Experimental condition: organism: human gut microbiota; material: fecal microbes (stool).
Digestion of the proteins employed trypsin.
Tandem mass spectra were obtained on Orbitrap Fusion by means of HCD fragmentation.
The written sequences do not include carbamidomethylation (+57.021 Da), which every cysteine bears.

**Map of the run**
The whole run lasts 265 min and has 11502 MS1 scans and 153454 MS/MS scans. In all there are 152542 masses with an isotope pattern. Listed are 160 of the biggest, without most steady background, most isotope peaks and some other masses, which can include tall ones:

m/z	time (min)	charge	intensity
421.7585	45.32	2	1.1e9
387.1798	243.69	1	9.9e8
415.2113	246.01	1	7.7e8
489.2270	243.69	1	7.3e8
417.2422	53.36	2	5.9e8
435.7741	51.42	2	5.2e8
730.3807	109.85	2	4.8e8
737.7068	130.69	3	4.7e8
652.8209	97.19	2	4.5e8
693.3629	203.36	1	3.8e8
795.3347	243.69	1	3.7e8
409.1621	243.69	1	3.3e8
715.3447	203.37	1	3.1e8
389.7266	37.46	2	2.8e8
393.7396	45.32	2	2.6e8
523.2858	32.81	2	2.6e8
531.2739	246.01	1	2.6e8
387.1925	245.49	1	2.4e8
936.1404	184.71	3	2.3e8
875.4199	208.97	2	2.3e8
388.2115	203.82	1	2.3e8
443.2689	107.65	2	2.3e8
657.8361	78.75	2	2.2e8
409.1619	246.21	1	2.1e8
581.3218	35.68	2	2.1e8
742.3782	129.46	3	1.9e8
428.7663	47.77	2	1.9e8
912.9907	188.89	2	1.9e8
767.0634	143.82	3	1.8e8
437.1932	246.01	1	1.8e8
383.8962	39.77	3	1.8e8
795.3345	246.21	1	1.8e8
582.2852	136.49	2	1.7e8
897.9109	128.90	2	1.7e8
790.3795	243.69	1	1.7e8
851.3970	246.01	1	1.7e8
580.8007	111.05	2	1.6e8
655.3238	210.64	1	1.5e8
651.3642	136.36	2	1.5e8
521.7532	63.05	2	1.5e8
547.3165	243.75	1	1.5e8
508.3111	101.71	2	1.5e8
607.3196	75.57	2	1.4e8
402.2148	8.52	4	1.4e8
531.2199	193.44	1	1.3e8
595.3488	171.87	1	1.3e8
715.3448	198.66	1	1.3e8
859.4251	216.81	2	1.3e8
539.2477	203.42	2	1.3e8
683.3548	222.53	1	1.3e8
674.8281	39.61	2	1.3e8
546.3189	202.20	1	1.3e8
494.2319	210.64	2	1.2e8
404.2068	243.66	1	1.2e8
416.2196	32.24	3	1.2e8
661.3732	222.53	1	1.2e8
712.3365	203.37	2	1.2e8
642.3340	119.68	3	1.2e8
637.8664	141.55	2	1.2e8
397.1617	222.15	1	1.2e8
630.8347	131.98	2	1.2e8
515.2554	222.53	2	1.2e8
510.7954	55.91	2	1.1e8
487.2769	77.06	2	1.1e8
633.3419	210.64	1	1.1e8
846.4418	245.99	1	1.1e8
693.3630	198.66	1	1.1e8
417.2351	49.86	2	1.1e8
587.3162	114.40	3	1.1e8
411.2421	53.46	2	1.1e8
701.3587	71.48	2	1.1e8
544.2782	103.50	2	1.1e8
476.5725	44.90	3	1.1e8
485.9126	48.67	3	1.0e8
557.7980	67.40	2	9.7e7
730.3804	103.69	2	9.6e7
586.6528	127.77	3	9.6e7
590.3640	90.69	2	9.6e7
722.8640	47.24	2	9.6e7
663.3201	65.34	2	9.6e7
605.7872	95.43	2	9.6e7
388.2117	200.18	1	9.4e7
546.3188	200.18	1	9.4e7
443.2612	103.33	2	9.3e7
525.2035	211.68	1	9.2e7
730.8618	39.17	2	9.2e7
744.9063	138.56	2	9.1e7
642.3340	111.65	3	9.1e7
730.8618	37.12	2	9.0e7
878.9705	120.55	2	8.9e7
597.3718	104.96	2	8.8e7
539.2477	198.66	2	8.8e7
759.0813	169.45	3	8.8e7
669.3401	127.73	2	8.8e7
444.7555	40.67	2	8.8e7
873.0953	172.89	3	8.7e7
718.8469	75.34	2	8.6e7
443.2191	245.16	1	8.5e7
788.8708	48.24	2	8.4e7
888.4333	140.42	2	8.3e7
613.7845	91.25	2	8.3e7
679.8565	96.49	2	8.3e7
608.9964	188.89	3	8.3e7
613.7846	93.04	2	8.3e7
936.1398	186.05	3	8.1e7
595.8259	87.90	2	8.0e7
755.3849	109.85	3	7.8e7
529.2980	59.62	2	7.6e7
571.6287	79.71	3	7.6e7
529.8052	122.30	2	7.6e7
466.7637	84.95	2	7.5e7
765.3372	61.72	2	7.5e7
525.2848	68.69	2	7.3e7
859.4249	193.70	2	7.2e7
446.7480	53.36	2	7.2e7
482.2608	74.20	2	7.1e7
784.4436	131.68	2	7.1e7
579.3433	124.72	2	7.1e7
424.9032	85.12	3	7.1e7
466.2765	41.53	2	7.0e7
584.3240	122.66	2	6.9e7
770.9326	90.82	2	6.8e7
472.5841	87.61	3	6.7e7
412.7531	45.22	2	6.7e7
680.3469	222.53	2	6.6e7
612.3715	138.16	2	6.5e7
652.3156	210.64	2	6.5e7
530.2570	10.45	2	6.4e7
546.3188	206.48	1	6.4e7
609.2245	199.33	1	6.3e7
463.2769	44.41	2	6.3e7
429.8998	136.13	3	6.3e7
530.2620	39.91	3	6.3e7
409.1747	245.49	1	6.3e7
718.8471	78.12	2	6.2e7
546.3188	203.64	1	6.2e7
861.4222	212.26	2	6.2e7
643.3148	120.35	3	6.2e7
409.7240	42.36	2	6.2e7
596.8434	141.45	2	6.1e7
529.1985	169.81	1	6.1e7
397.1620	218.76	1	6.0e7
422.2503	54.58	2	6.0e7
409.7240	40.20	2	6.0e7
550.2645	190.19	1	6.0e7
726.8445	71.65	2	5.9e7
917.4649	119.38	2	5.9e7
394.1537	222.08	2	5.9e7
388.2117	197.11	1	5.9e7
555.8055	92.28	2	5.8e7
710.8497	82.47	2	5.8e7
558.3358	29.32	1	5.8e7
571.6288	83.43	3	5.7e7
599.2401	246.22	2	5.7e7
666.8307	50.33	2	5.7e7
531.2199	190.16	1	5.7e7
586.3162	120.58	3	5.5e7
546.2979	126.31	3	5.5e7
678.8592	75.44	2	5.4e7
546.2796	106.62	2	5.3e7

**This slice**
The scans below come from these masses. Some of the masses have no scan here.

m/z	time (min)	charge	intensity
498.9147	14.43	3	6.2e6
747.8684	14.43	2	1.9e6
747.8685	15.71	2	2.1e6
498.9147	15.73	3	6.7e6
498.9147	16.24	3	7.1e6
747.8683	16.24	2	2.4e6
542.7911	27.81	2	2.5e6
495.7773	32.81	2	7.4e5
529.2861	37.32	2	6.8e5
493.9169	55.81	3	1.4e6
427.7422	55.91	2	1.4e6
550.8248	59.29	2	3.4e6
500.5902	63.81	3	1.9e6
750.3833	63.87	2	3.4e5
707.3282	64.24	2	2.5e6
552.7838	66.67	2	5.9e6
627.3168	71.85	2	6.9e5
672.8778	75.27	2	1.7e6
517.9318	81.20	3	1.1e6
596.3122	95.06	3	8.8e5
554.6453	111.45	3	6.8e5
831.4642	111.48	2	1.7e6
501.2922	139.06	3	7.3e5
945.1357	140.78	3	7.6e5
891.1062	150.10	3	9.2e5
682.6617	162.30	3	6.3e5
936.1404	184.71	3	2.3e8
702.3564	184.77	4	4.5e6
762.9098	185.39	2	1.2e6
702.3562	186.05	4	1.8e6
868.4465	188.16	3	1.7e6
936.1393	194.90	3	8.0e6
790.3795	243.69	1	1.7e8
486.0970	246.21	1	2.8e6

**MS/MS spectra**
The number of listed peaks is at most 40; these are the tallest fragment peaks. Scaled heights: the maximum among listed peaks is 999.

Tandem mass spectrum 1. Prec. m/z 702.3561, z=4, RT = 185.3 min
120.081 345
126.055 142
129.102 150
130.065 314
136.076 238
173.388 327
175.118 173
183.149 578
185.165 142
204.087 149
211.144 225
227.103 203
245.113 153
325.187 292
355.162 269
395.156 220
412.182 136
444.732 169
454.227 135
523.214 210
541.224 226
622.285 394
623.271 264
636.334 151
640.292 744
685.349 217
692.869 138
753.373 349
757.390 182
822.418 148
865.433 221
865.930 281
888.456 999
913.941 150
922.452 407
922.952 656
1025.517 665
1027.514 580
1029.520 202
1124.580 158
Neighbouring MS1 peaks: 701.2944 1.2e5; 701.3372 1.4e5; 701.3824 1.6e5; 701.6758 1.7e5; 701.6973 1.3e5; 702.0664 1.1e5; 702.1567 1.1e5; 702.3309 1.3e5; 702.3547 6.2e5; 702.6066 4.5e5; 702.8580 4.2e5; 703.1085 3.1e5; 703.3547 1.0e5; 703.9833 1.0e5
Labelled peaks: 175.118 is y1, 888.456 is y5, 444.732 is y5^2, 1025.517 is y6, 1124.580 is y7, 636.334 is y8^2, 692.869 is y9^2, 757.390 is y10^2, 865.433 is y12^2, 922.452 is y13^2, 1027.514 is y15^2, 685.349 is y15^3, 541.224 is b5, 640.292 is b6, 753.373 is b7, 913.941 is y13-17^2, 395.156 is b4-18, 523.214 is b5-18, 622.285 is b6-18, 623.271 is b6-17, 183.149 is int(IP-28), 211.144 is int(IP), 227.103 is int(PE), 325.187 is int(PIN), 355.162 is int(PEQ), 412.182 is int(GPEQ), 454.227 is int(PEQV), 120.081 is Imm-F, 865.930 is y12^2 isotope, 922.952 is y13^2 isotope
First choice: EGPEQVIPINSEELFVHPLWN(hexnac)R
Est. probability: 0.80

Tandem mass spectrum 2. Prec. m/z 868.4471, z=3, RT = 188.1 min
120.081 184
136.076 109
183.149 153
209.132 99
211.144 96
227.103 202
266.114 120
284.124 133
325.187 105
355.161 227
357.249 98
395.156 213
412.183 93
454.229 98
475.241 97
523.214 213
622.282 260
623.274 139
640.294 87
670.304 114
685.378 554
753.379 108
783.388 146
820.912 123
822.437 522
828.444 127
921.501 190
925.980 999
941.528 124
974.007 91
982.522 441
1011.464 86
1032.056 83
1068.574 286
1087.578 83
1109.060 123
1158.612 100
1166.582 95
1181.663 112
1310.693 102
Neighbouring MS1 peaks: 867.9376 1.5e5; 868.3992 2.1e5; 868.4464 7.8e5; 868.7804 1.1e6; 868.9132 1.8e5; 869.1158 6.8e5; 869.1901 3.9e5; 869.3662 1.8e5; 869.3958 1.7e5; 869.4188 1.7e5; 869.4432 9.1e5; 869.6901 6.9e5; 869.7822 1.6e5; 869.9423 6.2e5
Labelled peaks: 475.241 is y3, 685.378 is y5, 822.437 is y6, 921.501 is y7, 1068.574 is y8, 1181.663 is y9, 1310.693 is y10, 820.912 is y13^2, 925.980 is y15^2, 982.522 is y16^2, 1032.056 is y17^2, 284.124 is b3, 640.294 is b6, 753.379 is b7, 974.007 is y16-17^2, 1087.578 is y18-17^2, 266.114 is b3-18, 395.156 is b4-18, 523.214 is b5-18, 622.282 is b6-18, 183.149 is int(IP-28), 211.144 is int(IP), 227.103 is int(PE), 325.187 is int(PIN), 355.161 is int(PEQ), 412.183 is int(GPEQ), 454.229 is int(PEQV), 670.304 is int(PINSEE), 120.081 is Imm-F
First choice: EGPEQVIPINSEELFVHPLWNR
Est. probability: 0.99

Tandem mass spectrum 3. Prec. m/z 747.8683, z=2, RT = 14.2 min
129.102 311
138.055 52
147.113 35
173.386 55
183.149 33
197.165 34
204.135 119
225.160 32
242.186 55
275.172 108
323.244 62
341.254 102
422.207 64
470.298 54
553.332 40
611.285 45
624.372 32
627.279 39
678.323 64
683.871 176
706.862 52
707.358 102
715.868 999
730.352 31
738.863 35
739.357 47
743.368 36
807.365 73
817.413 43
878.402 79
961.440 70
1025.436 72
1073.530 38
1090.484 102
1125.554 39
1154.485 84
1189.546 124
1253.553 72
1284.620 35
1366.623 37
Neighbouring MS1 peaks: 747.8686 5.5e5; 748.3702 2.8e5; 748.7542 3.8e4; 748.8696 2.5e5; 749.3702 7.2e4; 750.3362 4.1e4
Labelled peaks: 147.113 is y1, 204.135 is y2, 275.172 is y3, 422.207 is y4, 678.323 is y6, 807.365 is y7, 878.402 is y8, 1025.436 is y9, 1154.485 is y10, 1253.553 is y11, 627.279 is y11^2, 1366.623 is y12, 242.186 is b2, 341.254 is b3, 470.298 is b4, 817.413 is b7, 1073.530 is b9, 129.102 is y1-18, 743.368 is y7-64, 961.440 is y9-64, 1090.484 is y10-64, 1189.546 is y11-64, 225.160 is b2-17, 323.244 is b3-18, 553.332 is b5-64, 624.372 is b6-64, 1284.620 is b12-64, 715.868 is prec-64^2, 738.863 is prec-18^2, 739.357 is prec-17^2
First choice: KLVEM(ox)AEQQM(ox)AGK
Est. probability: 0.99

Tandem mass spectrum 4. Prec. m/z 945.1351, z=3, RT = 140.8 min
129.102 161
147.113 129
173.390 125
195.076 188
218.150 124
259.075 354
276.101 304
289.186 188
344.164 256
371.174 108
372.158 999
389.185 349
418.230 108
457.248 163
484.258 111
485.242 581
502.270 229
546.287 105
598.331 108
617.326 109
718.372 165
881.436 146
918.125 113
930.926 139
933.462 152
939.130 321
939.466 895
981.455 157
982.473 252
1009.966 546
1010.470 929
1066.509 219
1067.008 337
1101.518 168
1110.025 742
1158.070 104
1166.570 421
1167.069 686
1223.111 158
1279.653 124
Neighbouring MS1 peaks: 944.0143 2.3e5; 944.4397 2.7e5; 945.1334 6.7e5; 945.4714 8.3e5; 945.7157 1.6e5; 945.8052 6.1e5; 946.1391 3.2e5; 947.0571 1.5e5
Labelled peaks: 147.113 is y1, 218.150 is y2, 289.186 is y3, 418.230 is y4, 546.287 is y5, 617.326 is y6, 718.372 is y7, 881.436 is y8, 930.926 is y17^2, 981.455 is y18^2, 1009.966 is y19^2, 1066.509 is y20^2, 1110.025 is y21^2, 1166.570 is y22^2, 1223.111 is y23^2, 1279.653 is y24^2, 276.101 is b2, 389.185 is b3, 502.270 is b4, 129.102 is y1-18, 1101.518 is y21-17^2, 259.075 is b2-17, 371.174 is b3-18, 372.158 is b3-17, 484.258 is b4-18, 485.242 is b4-17, 598.331 is b5-17, 939.130 is prec-18^3, 939.466 is prec-17^3, 1010.470 is y19^2 isotope, 1067.008 is y20^2 isotope, 1167.069 is y22^2 isotope
First choice: QM(ox)LLLSLGTGTNSEFDKTYTAQEAAK
Est. probability: 0.99

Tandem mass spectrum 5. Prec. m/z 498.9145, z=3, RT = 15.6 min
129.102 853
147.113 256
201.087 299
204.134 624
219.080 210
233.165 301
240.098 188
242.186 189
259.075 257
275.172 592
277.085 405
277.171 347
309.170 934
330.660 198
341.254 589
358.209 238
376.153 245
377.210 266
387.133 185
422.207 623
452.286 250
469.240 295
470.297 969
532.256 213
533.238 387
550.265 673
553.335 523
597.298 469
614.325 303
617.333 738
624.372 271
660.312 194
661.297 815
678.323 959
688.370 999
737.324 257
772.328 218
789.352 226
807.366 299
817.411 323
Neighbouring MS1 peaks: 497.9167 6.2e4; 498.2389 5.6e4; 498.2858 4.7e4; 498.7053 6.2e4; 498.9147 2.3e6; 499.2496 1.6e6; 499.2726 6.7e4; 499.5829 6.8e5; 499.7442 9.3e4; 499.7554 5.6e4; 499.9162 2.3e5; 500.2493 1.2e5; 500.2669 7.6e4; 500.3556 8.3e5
Same neutral mass as scan 3, at another charge. The peaks in common include scan 3's b4, b7, y1, y2, y3, y4, y6 and y7.
Labelled peaks: 147.113 is y1, 204.134 is y2, 275.172 is y3, 422.207 is y4, 550.265 is y5, 678.323 is y6, 807.366 is y7, 242.186 is b2, 341.254 is b3, 470.297 is b4, 617.333 is b5, 309.170 is b5^2, 688.370 is b6, 817.411 is b7, 129.102 is y1-18, 358.209 is y4-64, 533.238 is y5-17, 614.325 is y6-64, 661.297 is y6-17, 789.352 is y7-18, 452.286 is b4-18, 553.335 is b5-64, 624.372 is b6-64, 201.087 is int(AE), 219.080 is int(M(ox)A), 259.075 is int(EM(ox)-18), 277.085 is int(EM(ox)), 376.153 is int(VEM(ox))
First choice: KLVEM(ox)AEQQM(ox)AGK
Est. probability: 0.99

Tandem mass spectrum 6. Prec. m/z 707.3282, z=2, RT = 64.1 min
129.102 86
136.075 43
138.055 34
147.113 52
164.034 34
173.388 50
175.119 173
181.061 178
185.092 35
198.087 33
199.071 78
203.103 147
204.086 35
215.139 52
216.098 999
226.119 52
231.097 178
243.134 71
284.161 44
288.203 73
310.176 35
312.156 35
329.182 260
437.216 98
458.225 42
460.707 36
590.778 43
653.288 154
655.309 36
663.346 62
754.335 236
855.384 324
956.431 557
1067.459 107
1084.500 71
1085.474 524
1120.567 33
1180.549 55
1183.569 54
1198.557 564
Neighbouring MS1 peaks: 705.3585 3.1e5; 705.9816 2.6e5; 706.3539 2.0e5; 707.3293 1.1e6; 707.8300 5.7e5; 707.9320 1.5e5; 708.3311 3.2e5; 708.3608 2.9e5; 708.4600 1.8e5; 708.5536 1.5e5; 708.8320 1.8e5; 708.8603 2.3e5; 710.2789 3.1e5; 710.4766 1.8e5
Labelled peaks: 175.119 is y1, 437.216 is y3, 653.288 is y5, 754.335 is y6, 855.384 is y7, 956.431 is y8, 1085.474 is y9, 1198.557 is y10, 216.098 is b2, 329.182 is b3, 458.225 is b4, 1067.459 is y9-18, 1180.549 is y10-18, 590.778 is y10-18^2, 198.087 is b2-18, 199.071 is b2-17, 312.156 is b3-17, 185.092 is int(TT-18), 203.103 is int(TT), 215.139 is int(LE-28), 231.097 is int(ET), 243.134 is int(LE)
First choice: SQLETTTSEFDR
Est. probability: 0.99

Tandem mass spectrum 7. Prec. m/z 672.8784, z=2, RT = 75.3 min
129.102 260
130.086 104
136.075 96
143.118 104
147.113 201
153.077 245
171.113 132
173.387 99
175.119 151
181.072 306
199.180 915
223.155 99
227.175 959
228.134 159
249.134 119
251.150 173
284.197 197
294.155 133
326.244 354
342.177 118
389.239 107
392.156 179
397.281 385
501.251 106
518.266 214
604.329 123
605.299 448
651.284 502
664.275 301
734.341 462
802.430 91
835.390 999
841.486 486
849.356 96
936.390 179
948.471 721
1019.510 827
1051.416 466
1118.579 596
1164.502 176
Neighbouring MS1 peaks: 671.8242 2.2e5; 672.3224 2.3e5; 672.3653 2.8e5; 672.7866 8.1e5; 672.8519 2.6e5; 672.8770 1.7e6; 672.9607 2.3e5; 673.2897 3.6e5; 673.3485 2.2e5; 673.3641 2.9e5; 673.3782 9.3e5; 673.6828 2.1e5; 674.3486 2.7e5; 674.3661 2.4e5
Labelled peaks: 175.119 is y1, 518.266 is y5, 605.299 is y6, 734.341 is y7, 835.390 is y8, 948.471 is y9, 1019.510 is y10, 1118.579 is y11, 227.175 is b2, 326.244 is b3, 397.281 is b4, 199.180 is a2, 143.118 is int(VA-28), 171.113 is int(VA), 284.197 is int(IVA)
First choice: LIVALTESGNTAR
Est. probability: 0.99

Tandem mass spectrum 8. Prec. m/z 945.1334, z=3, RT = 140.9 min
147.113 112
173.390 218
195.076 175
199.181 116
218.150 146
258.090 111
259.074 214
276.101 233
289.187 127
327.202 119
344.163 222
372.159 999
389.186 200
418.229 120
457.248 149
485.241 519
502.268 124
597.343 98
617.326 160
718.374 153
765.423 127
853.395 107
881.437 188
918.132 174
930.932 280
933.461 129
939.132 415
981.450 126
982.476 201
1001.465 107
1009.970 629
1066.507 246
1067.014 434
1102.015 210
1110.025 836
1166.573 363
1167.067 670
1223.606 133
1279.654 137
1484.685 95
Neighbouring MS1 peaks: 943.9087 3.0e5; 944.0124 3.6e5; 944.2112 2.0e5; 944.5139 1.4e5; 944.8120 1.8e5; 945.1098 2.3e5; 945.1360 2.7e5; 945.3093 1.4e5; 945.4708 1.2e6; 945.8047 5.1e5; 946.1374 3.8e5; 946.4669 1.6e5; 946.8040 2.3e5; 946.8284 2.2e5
Same precursor as scan 4 and at about the same time. Recurring here: scan 4's y8, y17^2, y18^2, y19^2, y20^2, y21^2, y22^2 and y24^2.
Labelled peaks: 147.113 is y1, 218.150 is y2, 289.187 is y3, 418.229 is y4, 617.326 is y6, 718.374 is y7, 881.437 is y8, 982.476 is y9, 930.932 is y17^2, 981.450 is y18^2, 1009.970 is y19^2, 1066.507 is y20^2, 1110.025 is y21^2, 1166.573 is y22^2, 1279.654 is y24^2, 276.101 is b2, 389.186 is b3, 502.268 is b4, 1484.685 is y13-17, 1001.465 is y19-17^2, 258.090 is b2-18, 259.074 is b2-17, 372.159 is b3-17, 485.241 is b4-17, 597.343 is b5-18, 939.132 is prec-18^3, 1067.014 is y20^2 isotope, 1167.067 is y22^2 isotope
First choice: QM(ox)LLLSLGTGTNSEFDKTYTAQEAAK
Est. probability: 0.99

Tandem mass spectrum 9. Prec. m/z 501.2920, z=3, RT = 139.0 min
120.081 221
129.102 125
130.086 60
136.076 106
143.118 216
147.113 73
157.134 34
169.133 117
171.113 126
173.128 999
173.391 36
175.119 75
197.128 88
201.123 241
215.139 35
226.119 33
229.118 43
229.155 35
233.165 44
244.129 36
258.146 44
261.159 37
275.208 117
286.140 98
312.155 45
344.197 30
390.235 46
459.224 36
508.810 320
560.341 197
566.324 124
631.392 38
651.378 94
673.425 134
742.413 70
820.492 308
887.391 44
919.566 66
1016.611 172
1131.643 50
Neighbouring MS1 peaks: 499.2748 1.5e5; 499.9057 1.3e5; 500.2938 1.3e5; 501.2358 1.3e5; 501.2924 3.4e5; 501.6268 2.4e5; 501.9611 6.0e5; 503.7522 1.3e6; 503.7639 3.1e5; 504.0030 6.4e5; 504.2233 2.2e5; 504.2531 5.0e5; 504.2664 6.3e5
Labelled peaks: 147.113 is y1, 275.208 is y2, 390.235 is y3, 560.341 is y5, 673.425 is y6, 820.492 is y7, 919.566 is y8, 1016.611 is y9, 508.810 is y9^2, 1131.643 is y10, 566.324 is y10^2, 651.378 is y12^2, 201.123 is b2, 258.146 is b3, 129.102 is y1-18, 130.086 is y1-17, 173.128 is a2, 143.118 is int(LG-28), 169.133 is int(PV-28), 171.113 is int(LG), 197.128 is int(PV), 229.118 is int(LD), 233.165 is int(FL-28), 244.129 is int(DK), 261.159 is int(FL), 286.140 is int(GLD), 312.155 is int(DPV), 344.197 is int(PVF), 459.224 is int(DPVF), 120.081 is Imm-F
First choice: SLGLDPVFLGIDKK
Est. probability: 0.99

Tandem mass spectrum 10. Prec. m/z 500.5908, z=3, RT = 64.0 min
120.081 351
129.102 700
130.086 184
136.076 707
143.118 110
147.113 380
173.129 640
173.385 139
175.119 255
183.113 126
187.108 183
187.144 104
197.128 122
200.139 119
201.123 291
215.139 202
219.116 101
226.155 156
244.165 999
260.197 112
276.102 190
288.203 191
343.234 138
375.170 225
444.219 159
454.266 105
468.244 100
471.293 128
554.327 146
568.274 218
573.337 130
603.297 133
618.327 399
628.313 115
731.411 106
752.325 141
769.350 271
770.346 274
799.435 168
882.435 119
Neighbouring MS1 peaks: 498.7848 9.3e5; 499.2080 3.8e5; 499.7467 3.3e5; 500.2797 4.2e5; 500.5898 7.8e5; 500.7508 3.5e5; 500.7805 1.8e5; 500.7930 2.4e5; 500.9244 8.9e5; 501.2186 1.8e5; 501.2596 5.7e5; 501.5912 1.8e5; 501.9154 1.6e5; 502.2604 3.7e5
Labelled peaks: 147.113 is y1, 244.165 is y2, 343.234 is y3, 471.293 is y4, 618.327 is y5, 731.411 is y6, 568.274 is b4, 769.350 is b6, 882.435 is b7, 129.102 is y1-18, 130.086 is y1-17, 226.155 is y2-18, 454.266 is y4-17, 554.327 is y5-64, 752.325 is b6-17, 197.128 is int(VP), 276.102 is int(M(ox)Q), 375.170 is int(NIM(ox)), 120.081 is Imm-F, 136.076 is Imm-Y
First choice: KFEYSNIM(ox)QVPK
Est. probability: 0.99

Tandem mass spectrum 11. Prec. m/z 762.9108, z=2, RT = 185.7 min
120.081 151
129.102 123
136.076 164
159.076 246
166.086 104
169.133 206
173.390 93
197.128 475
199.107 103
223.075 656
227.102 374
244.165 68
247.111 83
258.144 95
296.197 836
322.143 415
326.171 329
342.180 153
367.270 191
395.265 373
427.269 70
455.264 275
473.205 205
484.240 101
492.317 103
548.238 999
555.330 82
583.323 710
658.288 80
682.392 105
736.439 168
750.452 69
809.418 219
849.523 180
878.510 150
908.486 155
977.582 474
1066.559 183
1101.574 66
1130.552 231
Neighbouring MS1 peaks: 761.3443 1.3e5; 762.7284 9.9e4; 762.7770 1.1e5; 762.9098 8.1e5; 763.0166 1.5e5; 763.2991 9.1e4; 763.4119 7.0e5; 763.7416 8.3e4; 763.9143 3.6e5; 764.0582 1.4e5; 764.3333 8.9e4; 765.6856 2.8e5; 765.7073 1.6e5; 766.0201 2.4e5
Labelled peaks: -
First choice: unknown

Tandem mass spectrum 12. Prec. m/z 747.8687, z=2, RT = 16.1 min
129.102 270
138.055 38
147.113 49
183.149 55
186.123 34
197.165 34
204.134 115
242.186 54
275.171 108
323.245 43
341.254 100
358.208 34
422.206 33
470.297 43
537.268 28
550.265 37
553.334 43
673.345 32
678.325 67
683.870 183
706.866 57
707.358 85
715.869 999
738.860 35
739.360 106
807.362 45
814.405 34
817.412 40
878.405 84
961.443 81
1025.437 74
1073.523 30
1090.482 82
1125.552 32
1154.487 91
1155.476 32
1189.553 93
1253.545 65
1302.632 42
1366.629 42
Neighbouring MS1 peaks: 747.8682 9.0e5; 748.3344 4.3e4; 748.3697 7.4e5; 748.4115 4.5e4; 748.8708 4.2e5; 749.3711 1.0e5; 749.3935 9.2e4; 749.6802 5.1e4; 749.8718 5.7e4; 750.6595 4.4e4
Same precursor as scan 3, but 2 min later. The peaks in common include scan 3's y4, y6, y7, y8, y9, y10, y11 and y12.
Labelled peaks: 147.113 is y1, 204.134 is y2, 275.171 is y3, 422.206 is y4, 550.265 is y5, 678.325 is y6, 807.362 is y7, 878.405 is y8, 1025.437 is y9, 1154.487 is y10, 1253.545 is y11, 1366.629 is y12, 242.186 is b2, 341.254 is b3, 470.297 is b4, 817.412 is b7, 1073.523 is b9, 537.268 is b9^2, 129.102 is y1-18, 186.123 is y2-18, 358.208 is y4-64, 814.405 is y8-64, 961.443 is y9-64, 1090.482 is y10-64, 1189.553 is y11-64, 1302.632 is y12-64, 323.245 is b3-18, 553.334 is b5-64, 715.869 is prec-64^2, 738.860 is prec-18^2, 739.360 is prec-17^2
First choice: KLVEM(ox)AEQQM(ox)AGK
Est. probability: 0.99

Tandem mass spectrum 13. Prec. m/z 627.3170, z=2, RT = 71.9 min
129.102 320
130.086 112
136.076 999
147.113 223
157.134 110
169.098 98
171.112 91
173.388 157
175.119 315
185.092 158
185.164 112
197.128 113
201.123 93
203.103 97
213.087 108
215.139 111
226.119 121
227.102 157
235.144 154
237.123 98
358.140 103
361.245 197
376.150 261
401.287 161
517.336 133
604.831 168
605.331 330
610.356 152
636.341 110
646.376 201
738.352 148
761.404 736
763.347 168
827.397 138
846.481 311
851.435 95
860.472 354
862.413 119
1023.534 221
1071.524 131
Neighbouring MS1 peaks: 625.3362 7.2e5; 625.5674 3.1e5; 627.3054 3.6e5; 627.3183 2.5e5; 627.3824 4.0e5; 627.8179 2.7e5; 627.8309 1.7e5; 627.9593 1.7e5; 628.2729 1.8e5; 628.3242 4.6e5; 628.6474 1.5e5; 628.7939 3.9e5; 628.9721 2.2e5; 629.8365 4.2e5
Labelled peaks: 147.113 is y1, 361.245 is y3, 517.336 is y5, 646.376 is y6, 761.404 is y7, 860.472 is y8, 1023.534 is y9, 129.102 is y1-18, 130.086 is y1-17, 213.087 is b2-18, 376.150 is b3-18, 203.103 is a2, 197.128 is int(TL-18), 201.123 is int(VT), 215.139 is int(TL), 136.076 is Imm-Y
First choice: ETYVDEGVTLK
Est. probability: 0.99

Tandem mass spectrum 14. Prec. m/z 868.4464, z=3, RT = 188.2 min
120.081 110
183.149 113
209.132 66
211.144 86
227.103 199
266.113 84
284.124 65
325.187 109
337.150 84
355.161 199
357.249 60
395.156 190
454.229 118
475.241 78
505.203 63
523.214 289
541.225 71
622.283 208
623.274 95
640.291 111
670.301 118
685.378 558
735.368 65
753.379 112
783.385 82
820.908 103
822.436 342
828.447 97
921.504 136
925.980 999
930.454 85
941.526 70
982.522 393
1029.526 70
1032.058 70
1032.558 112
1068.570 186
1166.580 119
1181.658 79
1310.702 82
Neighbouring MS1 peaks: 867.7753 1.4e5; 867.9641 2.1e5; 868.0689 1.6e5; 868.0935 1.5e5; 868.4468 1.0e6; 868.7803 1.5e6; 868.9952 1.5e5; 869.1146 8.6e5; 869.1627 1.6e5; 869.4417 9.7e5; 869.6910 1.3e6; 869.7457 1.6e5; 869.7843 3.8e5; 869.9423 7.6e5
Same precursor as scan 2 and at about the same time. The peaks in common include scan 2's y7, y8, y9, y10, y13^2, y15^2, y16^2 and y17^2.
Labelled peaks: 475.241 is y3, 685.378 is y5, 822.436 is y6, 921.504 is y7, 1068.570 is y8, 1181.658 is y9, 1310.702 is y10, 820.908 is y13^2, 925.980 is y15^2, 982.522 is y16^2, 1032.058 is y17^2, 284.124 is b3, 541.225 is b5, 640.291 is b6, 753.379 is b7, 266.113 is b3-18, 395.156 is b4-18, 523.214 is b5-18, 622.283 is b6-18, 735.368 is b7-18, 183.149 is int(IP-28), 211.144 is int(IP), 227.103 is int(PE), 325.187 is int(PIN), 337.150 is int(PEQ-18), 355.161 is int(PEQ), 454.229 is int(PEQV), 670.301 is int(PINSEE), 120.081 is Imm-F, 1032.558 is y17^2 isotope
First choice: EGPEQVIPINSEELFVHPLWNR
Est. probability: 0.99

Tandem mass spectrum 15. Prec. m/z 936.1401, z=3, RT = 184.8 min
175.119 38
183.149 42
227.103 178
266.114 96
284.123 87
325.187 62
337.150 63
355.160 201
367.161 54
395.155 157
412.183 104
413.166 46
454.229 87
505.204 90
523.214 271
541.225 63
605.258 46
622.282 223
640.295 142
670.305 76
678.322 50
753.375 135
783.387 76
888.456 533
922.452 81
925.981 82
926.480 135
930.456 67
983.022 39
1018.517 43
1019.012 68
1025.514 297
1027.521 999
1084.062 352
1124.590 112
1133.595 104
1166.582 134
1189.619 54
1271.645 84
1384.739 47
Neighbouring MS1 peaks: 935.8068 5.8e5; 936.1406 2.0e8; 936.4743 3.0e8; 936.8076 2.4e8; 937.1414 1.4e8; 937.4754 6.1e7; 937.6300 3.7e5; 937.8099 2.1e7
Compared with scan 2, this peptide measures about 203.08 Da heavier. The peaks in common include scan 2's b3, b6 and b7. Moved by the same mass: scan 2's y3 to 678.322, y5 to 888.456, y6 to 1025.514, y7 to 1124.590, y8 to 1271.645.
Labelled peaks: 175.119 is y1, 678.322 is y3, 888.456 is y5, 1025.514 is y6, 1124.590 is y7, 1271.645 is y8, 1384.739 is y9, 922.452 is y13^2, 1027.521 is y15^2, 1084.062 is y16^2, 1133.595 is y17^2, 284.123 is b3, 413.166 is b4, 541.225 is b5, 640.295 is b6, 753.375 is b7, 1018.517 is y15-18^2, 1019.012 is y15-17^2, 266.114 is b3-18, 395.155 is b4-18, 523.214 is b5-18, 622.282 is b6-18, 930.456 is prec-17^3, 227.103 is int(PE), 325.187 is int(PIN), 337.150 is int(PEQ-18), 355.160 is int(PEQ), 412.183 is int(GPEQ), 454.229 is int(PEQV), 670.305 is int(PINSEE)
First choice: EGPEQVIPINSEELFVHPLWN(hexnac)R
Est. probability: 0.85

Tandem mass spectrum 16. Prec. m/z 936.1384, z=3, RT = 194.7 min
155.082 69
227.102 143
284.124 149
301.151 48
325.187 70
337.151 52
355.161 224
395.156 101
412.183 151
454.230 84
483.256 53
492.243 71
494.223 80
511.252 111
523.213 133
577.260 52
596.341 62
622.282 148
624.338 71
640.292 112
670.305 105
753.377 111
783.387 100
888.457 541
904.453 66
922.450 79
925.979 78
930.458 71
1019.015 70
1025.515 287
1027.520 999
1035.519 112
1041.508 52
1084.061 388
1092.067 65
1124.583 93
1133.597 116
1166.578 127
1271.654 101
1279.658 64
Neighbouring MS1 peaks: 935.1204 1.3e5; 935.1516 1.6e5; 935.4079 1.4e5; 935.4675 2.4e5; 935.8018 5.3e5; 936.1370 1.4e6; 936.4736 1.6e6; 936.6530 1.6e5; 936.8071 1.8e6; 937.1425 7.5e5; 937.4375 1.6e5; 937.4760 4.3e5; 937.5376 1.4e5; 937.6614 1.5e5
Labelled peaks: 492.243 is y2, 888.457 is y5, 1025.515 is y6, 1124.583 is y7, 1271.654 is y8, 922.450 is y13^2, 1027.520 is y15^2, 1084.061 is y16^2, 1133.597 is y17^2, 284.124 is b3, 640.292 is b6, 753.377 is b7, 1019.015 is y15-17^2, 395.156 is b4-18, 523.213 is b5-18, 622.282 is b6-18, 930.458 is prec-17^3, 155.082 is int(GP), 227.102 is int(PE), 325.187 is int(PIN), 337.151 is int(PEQ-18), 355.161 is int(PEQ), 412.183 is int(GPEQ), 454.230 is int(PEQV), 670.305 is int(PINSEE)
First choice: EGPEQVIPINSEELFVHPLWN(hexnac)R
Est. probability: 0.40

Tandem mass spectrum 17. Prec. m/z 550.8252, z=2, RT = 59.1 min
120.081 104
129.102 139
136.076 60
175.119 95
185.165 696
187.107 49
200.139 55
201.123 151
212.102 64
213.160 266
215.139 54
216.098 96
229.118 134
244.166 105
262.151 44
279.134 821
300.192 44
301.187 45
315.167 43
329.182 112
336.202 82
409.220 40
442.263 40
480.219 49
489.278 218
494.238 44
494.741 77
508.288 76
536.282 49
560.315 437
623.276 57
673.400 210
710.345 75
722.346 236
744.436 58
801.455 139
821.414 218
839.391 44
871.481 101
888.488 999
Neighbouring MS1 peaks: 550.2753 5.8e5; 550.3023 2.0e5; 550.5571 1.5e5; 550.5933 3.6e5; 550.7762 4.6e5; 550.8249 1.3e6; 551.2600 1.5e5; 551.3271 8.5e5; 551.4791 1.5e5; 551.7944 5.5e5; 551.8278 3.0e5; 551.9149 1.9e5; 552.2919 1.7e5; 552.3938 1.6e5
Labelled peaks: 175.119 is y1, 262.151 is y2, 489.278 is y5, 560.315 is y6, 673.400 is y7, 744.436 is y8, 801.455 is y9, 888.488 is y10, 213.160 is b2, 300.192 is b3, 185.165 is a2, 187.107 is int(VS), 216.098 is int(SGA), 315.167 is int(VSGA), 329.182 is int(SGAI)
First choice: LVSGAIAGAVSR
Est. probability: 0.99

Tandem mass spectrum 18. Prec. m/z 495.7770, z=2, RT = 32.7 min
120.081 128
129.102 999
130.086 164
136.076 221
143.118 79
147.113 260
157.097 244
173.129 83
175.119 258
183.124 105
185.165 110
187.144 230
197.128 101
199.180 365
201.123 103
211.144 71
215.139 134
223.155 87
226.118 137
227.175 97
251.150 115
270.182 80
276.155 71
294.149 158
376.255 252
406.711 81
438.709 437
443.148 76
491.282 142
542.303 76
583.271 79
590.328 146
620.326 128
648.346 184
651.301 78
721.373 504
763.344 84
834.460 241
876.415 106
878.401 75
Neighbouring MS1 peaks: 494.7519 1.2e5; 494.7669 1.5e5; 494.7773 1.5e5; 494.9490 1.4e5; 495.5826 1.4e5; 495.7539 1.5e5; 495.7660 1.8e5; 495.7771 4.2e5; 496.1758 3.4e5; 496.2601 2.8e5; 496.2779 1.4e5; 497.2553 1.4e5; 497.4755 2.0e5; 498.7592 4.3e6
Labelled peaks: 147.113 is y1, 376.255 is y3, 491.282 is y4, 620.326 is y5, 721.373 is y6, 834.460 is y7, 157.097 is b1, 270.182 is b2, 130.086 is y1-17, 129.102 is a1, 187.144 is int(IT-28), 197.128 is int(IT-18), 215.139 is int(IT)
First choice: (carb)-IITEDTKK
Est. probability: 0.90

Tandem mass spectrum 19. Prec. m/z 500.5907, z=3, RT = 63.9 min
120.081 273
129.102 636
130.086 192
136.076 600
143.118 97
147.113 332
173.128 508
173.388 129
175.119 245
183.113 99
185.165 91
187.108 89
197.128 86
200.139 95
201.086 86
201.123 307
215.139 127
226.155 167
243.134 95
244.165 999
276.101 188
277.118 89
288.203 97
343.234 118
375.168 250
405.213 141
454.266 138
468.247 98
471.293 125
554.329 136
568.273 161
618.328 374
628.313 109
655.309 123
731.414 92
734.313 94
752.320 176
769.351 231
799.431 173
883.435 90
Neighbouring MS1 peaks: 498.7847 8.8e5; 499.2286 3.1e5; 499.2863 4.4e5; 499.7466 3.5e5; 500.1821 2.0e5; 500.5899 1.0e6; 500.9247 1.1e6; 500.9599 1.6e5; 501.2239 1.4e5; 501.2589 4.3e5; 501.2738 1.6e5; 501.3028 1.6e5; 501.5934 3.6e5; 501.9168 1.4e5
The same precursor as scan 10 and at about the same time. Shared peaks include that scan's b4, b6, y1, y2, y3, y4, y5 and y6.
Labelled peaks: 147.113 is y1, 244.165 is y2, 343.234 is y3, 471.293 is y4, 618.328 is y5, 731.414 is y6, 405.213 is b3, 568.273 is b4, 655.309 is b5, 769.351 is b6, 129.102 is y1-18, 130.086 is y1-17, 226.155 is y2-18, 454.266 is y4-17, 554.329 is y5-64, 752.320 is b6-17, 197.128 is int(VP), 276.101 is int(M(ox)Q), 277.118 is int(FE), 375.168 is int(NIM(ox)), 120.081 is Imm-F, 136.076 is Imm-Y
First choice: KFEYSNIM(ox)QVPK
Est. probability: 0.99

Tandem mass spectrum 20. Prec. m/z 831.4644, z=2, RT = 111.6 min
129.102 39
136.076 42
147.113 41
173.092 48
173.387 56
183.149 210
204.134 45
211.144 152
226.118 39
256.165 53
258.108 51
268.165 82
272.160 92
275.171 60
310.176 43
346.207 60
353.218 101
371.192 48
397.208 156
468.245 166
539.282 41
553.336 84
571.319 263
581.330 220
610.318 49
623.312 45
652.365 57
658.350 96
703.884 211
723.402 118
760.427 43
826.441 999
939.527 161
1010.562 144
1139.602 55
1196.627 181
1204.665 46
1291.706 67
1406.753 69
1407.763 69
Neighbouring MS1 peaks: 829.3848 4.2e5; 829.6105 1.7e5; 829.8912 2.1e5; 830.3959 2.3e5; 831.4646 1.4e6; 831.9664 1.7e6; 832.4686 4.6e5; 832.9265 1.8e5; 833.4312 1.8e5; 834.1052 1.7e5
Labelled peaks: 147.113 is y1, 204.134 is y2, 275.171 is y3, 346.207 is y4, 571.319 is y7, 658.350 is y8, 826.441 is y10, 939.527 is y11, 1010.562 is y12, 1139.602 is y13, 1196.627 is y14, 1406.753 is y16, 703.884 is y16^2, 760.427 is y17^2, 256.165 is b3, 353.218 is b4, 652.365 is b7, 723.402 is b8, 129.102 is y1-18, 1291.706 is y15-18, 183.149 is int(LP-28), 211.144 is int(LP), 226.118 is int(PGA), 258.108 is int(GEA), 268.165 is int(PIG), 371.192 is int(IGEA), 397.208 is int(PIGE), 468.245 is int(PIGEA), 581.330 is int(PIGEAL), 1407.763 is y16 isotope
First choice: AALPIGEALPASPGAAAGK
Est. probability: 0.99

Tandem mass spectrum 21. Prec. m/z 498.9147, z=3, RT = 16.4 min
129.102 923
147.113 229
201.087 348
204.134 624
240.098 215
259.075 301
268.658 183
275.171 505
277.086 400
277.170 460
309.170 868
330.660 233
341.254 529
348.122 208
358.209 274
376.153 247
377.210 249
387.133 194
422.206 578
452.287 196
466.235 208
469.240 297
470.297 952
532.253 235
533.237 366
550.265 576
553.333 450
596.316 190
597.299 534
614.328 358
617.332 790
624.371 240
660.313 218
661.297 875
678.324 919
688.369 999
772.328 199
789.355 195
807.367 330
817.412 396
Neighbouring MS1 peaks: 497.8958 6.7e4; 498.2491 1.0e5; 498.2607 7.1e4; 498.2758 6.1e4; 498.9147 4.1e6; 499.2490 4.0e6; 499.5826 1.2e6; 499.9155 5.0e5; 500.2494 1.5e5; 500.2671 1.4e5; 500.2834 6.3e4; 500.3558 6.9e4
Same neutral mass as scan 3, at another charge, but 2 min later. Shared peaks include scan 3's b4, b7, y1, y2, y3, y4, y6 and y7.
Labelled peaks: 147.113 is y1, 204.134 is y2, 275.171 is y3, 422.206 is y4, 550.265 is y5, 678.324 is y6, 807.367 is y7, 341.254 is b3, 470.297 is b4, 617.332 is b5, 309.170 is b5^2, 688.369 is b6, 817.412 is b7, 129.102 is y1-18, 358.209 is y4-64, 533.237 is y5-17, 614.328 is y6-64, 661.297 is y6-17, 789.355 is y7-18, 452.287 is b4-18, 553.333 is b5-64, 624.371 is b6-64, 201.087 is int(AE), 259.075 is int(EM(ox)-18), 277.086 is int(EM(ox)), 348.122 is int(EM(ox)A), 376.153 is int(VEM(ox))
First choice: KLVEM(ox)AEQQM(ox)AGK
Est. probability: 0.99

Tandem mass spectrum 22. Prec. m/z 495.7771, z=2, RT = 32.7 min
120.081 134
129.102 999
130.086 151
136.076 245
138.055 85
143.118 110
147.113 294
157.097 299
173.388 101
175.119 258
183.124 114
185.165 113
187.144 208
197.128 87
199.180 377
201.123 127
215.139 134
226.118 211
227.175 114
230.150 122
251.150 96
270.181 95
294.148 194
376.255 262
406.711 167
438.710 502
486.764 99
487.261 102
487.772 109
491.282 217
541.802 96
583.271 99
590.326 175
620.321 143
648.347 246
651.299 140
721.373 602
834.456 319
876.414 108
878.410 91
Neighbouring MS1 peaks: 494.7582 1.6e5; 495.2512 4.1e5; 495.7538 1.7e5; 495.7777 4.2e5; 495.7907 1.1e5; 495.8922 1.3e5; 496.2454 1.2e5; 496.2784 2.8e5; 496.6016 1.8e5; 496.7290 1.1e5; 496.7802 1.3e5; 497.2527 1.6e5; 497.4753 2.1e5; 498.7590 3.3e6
The same precursor as scan 18 and at about the same time. Recurring here: scan 18's b1, b2, y1, y3, y4, y5, y6 and y7.
Labelled peaks: 147.113 is y1, 376.255 is y3, 491.282 is y4, 620.321 is y5, 721.373 is y6, 834.456 is y7, 157.097 is b1, 270.181 is b2, 130.086 is y1-17, 129.102 is a1, 487.261 is prec-17^2, 187.144 is int(IT-28), 197.128 is int(IT-18), 215.139 is int(IT), 230.150 is int(TK)
First choice: (carb)-IITEDTKK
Est. probability: 0.90

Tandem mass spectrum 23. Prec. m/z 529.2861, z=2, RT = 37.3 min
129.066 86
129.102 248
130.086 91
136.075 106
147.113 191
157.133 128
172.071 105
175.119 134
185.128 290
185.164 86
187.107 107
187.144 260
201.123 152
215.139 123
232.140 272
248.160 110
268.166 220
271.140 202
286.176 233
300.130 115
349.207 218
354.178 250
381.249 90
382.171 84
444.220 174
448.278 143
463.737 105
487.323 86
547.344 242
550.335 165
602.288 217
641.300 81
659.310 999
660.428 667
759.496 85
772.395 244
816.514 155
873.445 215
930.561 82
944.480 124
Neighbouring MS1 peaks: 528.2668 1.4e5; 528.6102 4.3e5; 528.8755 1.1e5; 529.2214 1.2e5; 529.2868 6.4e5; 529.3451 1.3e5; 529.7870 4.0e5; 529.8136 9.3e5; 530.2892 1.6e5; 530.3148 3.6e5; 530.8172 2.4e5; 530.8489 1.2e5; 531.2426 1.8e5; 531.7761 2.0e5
Labelled peaks: 175.119 is y1, 232.140 is y2, 444.220 is y4, 602.288 is y6, 659.310 is y7, 772.395 is y8, 873.445 is y9, 944.480 is y10, 185.128 is b2, 286.176 is b3, 641.300 is y7-18, 463.737 is y10-18^2, 268.166 is b3-18, 381.249 is b4-18, 157.133 is a2, 187.144 is int(TL-28), 215.139 is int(TL)
First choice: IATLGGTPDGR
Est. probability: 0.99

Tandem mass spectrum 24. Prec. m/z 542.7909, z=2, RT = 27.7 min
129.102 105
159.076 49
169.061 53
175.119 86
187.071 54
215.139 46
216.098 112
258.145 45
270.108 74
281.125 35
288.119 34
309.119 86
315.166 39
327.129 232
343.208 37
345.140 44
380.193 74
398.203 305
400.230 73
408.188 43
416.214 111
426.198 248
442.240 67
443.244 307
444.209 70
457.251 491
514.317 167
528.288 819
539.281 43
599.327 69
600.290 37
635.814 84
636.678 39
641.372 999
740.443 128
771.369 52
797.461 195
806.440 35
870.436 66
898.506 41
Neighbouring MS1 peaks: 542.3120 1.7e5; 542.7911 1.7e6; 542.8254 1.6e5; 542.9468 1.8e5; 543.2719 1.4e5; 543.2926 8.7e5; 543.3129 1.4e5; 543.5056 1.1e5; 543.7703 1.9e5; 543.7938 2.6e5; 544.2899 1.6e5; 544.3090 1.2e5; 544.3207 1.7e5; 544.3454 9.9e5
Labelled peaks: 175.119 is y1, 343.208 is y3, 400.230 is y4, 457.251 is y5, 528.288 is y6, 641.372 is y7, 740.443 is y8, 797.461 is y9, 898.506 is y10, 187.071 is b2, 288.119 is b3, 345.140 is b4, 444.209 is b5, 169.061 is b2-18, 270.108 is b3-18, 327.129 is b4-18, 426.198 is b5-18, 539.281 is b6-18, 159.076 is a2, 416.214 is a5, 216.098 is int(GTG), 258.145 is int(TGV), 315.166 is int(GTGV)
First choice: EGTGVIAGGPAR
Est. probability: 0.99

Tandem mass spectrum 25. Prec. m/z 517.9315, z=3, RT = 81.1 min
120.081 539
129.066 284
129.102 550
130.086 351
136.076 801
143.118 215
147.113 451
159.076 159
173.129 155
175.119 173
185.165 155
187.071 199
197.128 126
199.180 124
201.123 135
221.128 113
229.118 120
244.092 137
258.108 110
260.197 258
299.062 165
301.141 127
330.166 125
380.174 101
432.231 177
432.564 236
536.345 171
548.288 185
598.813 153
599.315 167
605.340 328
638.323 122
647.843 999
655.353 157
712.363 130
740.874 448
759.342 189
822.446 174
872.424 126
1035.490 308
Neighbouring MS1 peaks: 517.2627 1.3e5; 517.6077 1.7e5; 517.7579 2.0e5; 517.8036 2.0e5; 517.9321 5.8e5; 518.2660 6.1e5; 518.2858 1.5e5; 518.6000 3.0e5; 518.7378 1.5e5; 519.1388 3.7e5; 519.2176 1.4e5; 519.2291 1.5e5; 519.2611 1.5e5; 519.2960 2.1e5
Labelled peaks: 147.113 is y1, 260.197 is y2, 536.345 is y4, 599.315 is y9^2, 647.843 is y10^2, 432.231 is y10^3, 712.363 is y11^2, 740.874 is y12^2, 129.066 is b2, 258.108 is b3, 129.102 is y1-18, 130.086 is y1-17, 159.076 is int(GE-28), 187.071 is int(GE), 201.123 is int(DL-28), 229.118 is int(DL), 244.092 is int(EN), 759.342 is int(PFREND), 120.081 is Imm-F, 136.076 is Imm-Y, 432.564 is y10^3 isotope
First choice: AGEPFRENDLYIK
Est. probability: 0.99

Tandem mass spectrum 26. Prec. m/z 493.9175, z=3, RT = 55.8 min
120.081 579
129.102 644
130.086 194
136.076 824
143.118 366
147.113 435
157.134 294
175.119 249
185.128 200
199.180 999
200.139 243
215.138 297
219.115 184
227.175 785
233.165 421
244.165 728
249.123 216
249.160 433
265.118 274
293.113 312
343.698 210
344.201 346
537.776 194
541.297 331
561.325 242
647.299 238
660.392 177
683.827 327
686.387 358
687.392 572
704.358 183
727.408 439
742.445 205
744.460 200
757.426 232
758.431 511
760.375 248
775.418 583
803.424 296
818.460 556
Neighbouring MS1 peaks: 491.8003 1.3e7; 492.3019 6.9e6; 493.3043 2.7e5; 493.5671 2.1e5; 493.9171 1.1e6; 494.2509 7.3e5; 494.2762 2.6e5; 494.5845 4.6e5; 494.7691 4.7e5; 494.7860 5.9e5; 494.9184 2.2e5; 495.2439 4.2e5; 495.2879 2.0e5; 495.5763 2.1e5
Labelled peaks: 147.113 is y1, 244.165 is y2, 541.297 is y5, 537.776 is y9^2, 683.827 is y11^2, 129.102 is y1-18, 130.086 is y1-17, 249.160 is a2, 120.081 is Imm-F, 136.076 is Imm-Y
First choice: IYEFEEKPAEPK
Est. probability: 0.90

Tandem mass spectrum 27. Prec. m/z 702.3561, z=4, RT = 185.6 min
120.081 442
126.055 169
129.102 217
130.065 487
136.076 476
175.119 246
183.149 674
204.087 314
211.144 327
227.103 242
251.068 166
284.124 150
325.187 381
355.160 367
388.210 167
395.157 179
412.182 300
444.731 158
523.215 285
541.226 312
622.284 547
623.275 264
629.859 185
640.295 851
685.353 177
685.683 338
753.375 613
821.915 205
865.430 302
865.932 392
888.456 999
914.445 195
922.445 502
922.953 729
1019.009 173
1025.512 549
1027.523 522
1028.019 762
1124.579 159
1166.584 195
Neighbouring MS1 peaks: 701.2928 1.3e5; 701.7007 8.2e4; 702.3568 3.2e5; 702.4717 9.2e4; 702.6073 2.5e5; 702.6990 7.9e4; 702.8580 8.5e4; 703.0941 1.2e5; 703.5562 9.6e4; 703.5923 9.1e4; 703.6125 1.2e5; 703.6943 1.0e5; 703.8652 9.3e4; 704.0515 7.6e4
Same neutral mass as scan 15, in a different charge state. The peaks in common include that scan's b6, b7, y1, y5, y6, y7, y13^2 and y15^2.
Labelled peaks: 175.119 is y1, 888.456 is y5, 444.731 is y5^2, 1025.512 is y6, 1124.579 is y7, 821.915 is y11^2, 865.430 is y12^2, 922.445 is y13^2, 1027.523 is y15^2, 685.353 is y15^3, 284.124 is b3, 541.226 is b5, 640.295 is b6, 753.375 is b7, 1019.009 is y15-17^2, 395.157 is b4-18, 523.215 is b5-18, 622.284 is b6-18, 623.275 is b6-17, 183.149 is int(IP-28), 211.144 is int(IP), 227.103 is int(PE), 325.187 is int(PIN), 355.160 is int(PEQ), 412.182 is int(GPEQ), 120.081 is Imm-F, 685.683 is y15^3 isotope, 865.932 is y12^2 isotope, 922.953 is y13^2 isotope, 1028.019 is y15^2 isotope
First choice: EGPEQVIPINSEELFVHPLWN(hexnac)R
Est. probability: 0.80

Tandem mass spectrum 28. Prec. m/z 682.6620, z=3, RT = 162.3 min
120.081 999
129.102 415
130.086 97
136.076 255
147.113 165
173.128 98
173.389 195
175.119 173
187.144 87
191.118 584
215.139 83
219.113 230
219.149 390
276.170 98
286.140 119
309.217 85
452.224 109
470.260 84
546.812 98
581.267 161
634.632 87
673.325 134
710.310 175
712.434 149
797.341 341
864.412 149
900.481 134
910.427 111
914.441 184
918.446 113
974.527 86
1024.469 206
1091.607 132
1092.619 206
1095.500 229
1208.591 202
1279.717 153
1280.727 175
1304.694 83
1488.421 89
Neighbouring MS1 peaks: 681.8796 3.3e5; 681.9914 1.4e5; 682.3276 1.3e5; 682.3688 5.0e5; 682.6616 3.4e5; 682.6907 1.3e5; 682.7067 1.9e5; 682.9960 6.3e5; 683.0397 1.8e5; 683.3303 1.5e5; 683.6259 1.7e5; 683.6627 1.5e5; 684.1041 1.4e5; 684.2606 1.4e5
Labelled peaks: 175.119 is y1, 452.224 is y3, 581.267 is y4, 710.310 is y5, 797.341 is y6, 910.427 is y7, 1024.469 is y8, 1095.500 is y9, 1208.591 is y10, 673.325 is y11^2, 914.441 is y15^2, 219.113 is b2, 191.118 is a2, 120.081 is Imm-F, 136.076 is Imm-Y
First choice: AFATYFHLANLSEENYR
Est. probability: 0.99

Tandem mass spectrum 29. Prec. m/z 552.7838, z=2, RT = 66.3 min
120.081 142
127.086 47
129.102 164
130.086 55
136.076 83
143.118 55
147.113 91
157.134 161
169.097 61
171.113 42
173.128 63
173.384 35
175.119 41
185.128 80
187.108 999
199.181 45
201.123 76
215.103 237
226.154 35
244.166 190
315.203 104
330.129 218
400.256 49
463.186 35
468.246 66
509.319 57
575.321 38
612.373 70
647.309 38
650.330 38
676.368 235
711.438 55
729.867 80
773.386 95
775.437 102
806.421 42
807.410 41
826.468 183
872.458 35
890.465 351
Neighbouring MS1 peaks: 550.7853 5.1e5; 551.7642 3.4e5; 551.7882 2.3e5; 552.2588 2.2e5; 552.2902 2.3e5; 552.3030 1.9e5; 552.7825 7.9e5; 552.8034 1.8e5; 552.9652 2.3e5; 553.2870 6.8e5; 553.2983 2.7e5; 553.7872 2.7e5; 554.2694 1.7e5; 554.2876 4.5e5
Labelled peaks: 147.113 is y1, 244.166 is y2, 315.203 is y3, 575.321 is y5, 676.368 is y6, 775.437 is y7, 890.465 is y8, 215.103 is b2, 330.129 is b3, 129.102 is y1-18, 130.086 is y1-17, 226.154 is y2-18, 612.373 is y6-64, 711.438 is y7-64, 826.468 is y8-64, 872.458 is y8-18, 187.108 is a2, 157.134 is int(IA-28), 169.097 is int(AP), 173.128 is int(VT-28), 185.128 is int(IA), 201.123 is int(VT), 463.186 is int(DVTM(ox))
First choice: DVDVTM(ox)IAPK
Est. probability: 0.99

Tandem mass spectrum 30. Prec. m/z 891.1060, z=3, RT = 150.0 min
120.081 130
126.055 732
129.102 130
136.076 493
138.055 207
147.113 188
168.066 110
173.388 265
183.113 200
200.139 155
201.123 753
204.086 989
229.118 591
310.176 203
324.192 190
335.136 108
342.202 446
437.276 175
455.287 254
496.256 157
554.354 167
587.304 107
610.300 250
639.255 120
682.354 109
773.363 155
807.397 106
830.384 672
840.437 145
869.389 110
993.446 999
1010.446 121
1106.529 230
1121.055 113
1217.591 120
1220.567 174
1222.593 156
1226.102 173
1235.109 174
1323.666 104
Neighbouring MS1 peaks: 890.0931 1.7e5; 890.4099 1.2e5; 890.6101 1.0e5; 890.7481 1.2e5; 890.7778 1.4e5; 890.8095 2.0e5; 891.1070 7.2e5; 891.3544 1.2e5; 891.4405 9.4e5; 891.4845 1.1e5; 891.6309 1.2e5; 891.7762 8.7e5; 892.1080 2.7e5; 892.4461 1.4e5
Labelled peaks: 147.113 is y1, 310.176 is y2, 496.256 is y3, 610.300 is y4, 773.363 is y5, 830.384 is y6, 993.446 is y7, 1106.529 is y8, 1220.567 is y9, 229.118 is b2, 342.202 is b3, 455.287 is b4, 554.354 is b5, 129.102 is y1-18, 324.192 is b3-18, 437.276 is b4-18, 201.123 is a2, 335.136 is int(GYN), 136.076 is Imm-Y
First choice: EVLLVVHN(hexnac)ESQNLYGYNWYK
Est. probability: 0.65
Alternatives: EVLLVVHNES(hexnac)QNLYGYNWYK (0.15)
These differ only in where the modification sits.

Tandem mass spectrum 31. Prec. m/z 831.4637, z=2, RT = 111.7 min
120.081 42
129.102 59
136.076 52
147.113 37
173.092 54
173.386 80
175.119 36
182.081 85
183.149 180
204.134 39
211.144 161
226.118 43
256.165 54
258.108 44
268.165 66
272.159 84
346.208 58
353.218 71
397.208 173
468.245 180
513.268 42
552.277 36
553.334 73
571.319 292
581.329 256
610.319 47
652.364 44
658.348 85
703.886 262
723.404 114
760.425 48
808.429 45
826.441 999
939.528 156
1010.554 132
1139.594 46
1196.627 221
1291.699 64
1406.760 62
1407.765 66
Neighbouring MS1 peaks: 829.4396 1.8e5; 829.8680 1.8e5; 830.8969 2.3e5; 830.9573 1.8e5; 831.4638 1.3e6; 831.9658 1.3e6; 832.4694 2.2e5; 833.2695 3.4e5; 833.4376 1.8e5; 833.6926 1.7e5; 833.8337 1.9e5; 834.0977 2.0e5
The same precursor as scan 20 and at about the same time. Shared peaks include that scan's y10, y11, y12, y13, y14, y16, y16^2 and y17^2.
Labelled peaks: 147.113 is y1, 204.134 is y2, 346.208 is y4, 571.319 is y7, 658.348 is y8, 826.441 is y10, 939.528 is y11, 1010.554 is y12, 1139.594 is y13, 1196.627 is y14, 1406.760 is y16, 703.886 is y16^2, 760.425 is y17^2, 256.165 is b3, 353.218 is b4, 652.364 is b7, 723.404 is b8, 129.102 is y1-18, 808.429 is y10-18, 1291.699 is y15-18, 183.149 is int(LP-28), 211.144 is int(LP), 226.118 is int(PGA), 258.108 is int(GEA), 268.165 is int(PIG), 397.208 is int(PIGE), 468.245 is int(PIGEA), 581.329 is int(PIGEAL), 1407.765 is y16 isotope
First choice: AALPIGEALPASPGAAAGK
Est. probability: 0.99

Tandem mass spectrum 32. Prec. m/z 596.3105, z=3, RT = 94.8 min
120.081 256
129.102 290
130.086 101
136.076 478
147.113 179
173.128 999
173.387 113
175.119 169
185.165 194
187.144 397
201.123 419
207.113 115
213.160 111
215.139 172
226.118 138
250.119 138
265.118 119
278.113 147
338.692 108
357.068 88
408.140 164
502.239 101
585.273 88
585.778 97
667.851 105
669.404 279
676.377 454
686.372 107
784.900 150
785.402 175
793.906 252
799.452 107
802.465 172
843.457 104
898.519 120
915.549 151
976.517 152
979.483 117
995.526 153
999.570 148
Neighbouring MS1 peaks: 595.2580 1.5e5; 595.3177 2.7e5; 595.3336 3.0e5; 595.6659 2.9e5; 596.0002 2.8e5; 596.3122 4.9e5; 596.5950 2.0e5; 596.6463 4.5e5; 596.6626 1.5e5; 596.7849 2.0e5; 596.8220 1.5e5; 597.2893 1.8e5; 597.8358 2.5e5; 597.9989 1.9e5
Labelled peaks: 147.113 is y1, 686.372 is y6, 799.452 is y7, 898.519 is y8, 999.570 is y9, 793.906 is y14^2, 201.123 is b2, 129.102 is y1-18, 130.086 is y1-17, 667.851 is y12-18^2, 784.900 is y14-18^2, 173.128 is a2, 185.165 is int(VL-28), 213.160 is int(VL), 265.118 is int(YT), 136.076 is Imm-Y, 785.402 is y14-18^2 isotope
First choice: TVAYTN(deam)HTVLPEALEK
Est. probability: 0.80

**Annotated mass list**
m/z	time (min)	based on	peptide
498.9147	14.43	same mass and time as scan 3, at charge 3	KLVEM(ox)AEQQM(ox)AGK
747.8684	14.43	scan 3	KLVEM(ox)AEQQM(ox)AGK
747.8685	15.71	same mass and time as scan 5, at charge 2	KLVEM(ox)AEQQM(ox)AGK
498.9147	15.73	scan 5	KLVEM(ox)AEQQM(ox)AGK
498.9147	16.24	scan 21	KLVEM(ox)AEQQM(ox)AGK
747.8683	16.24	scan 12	KLVEM(ox)AEQQM(ox)AGK
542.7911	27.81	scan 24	EGTGVIAGGPAR
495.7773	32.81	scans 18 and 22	(carb)-IITEDTKK
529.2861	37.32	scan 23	IATLGGTPDGR
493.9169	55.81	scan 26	IYEFEEKPAEPK
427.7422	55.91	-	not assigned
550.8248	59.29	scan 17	LVSGAIAGAVSR
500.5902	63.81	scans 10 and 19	KFEYSNIM(ox)QVPK
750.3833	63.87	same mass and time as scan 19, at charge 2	KFEYSNIM(ox)QVPK
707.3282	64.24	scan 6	SQLETTTSEFDR
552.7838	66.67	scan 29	DVDVTM(ox)IAPK
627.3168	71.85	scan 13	ETYVDEGVTLK
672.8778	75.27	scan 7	LIVALTESGNTAR
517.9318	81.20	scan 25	AGEPFRENDLYIK
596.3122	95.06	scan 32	TVAYTN(deam)HTVLPEALEK (uncertain)
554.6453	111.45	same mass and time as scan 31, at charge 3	AALPIGEALPASPGAAAGK
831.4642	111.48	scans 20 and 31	AALPIGEALPASPGAAAGK
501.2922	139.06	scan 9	SLGLDPVFLGIDKK
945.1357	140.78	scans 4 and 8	QM(ox)LLLSLGTGTNSEFDKTYTAQEAAK
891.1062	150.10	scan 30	EVLLVVHN(hexnac)ESQNLYGYNWYK (site uncertain)
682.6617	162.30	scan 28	AFATYFHLANLSEENYR
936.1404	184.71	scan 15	EGPEQVIPINSEELFVHPLWN(hexnac)R
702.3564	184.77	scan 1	EGPEQVIPINSEELFVHPLWN(hexnac)R (uncertain)
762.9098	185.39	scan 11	not assigned
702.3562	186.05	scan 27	EGPEQVIPINSEELFVHPLWN(hexnac)R (uncertain)
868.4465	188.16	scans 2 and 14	EGPEQVIPINSEELFVHPLWNR
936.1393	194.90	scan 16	EGPEQVIPINSEELFVHPLWN(hexnac)R (only a guess)
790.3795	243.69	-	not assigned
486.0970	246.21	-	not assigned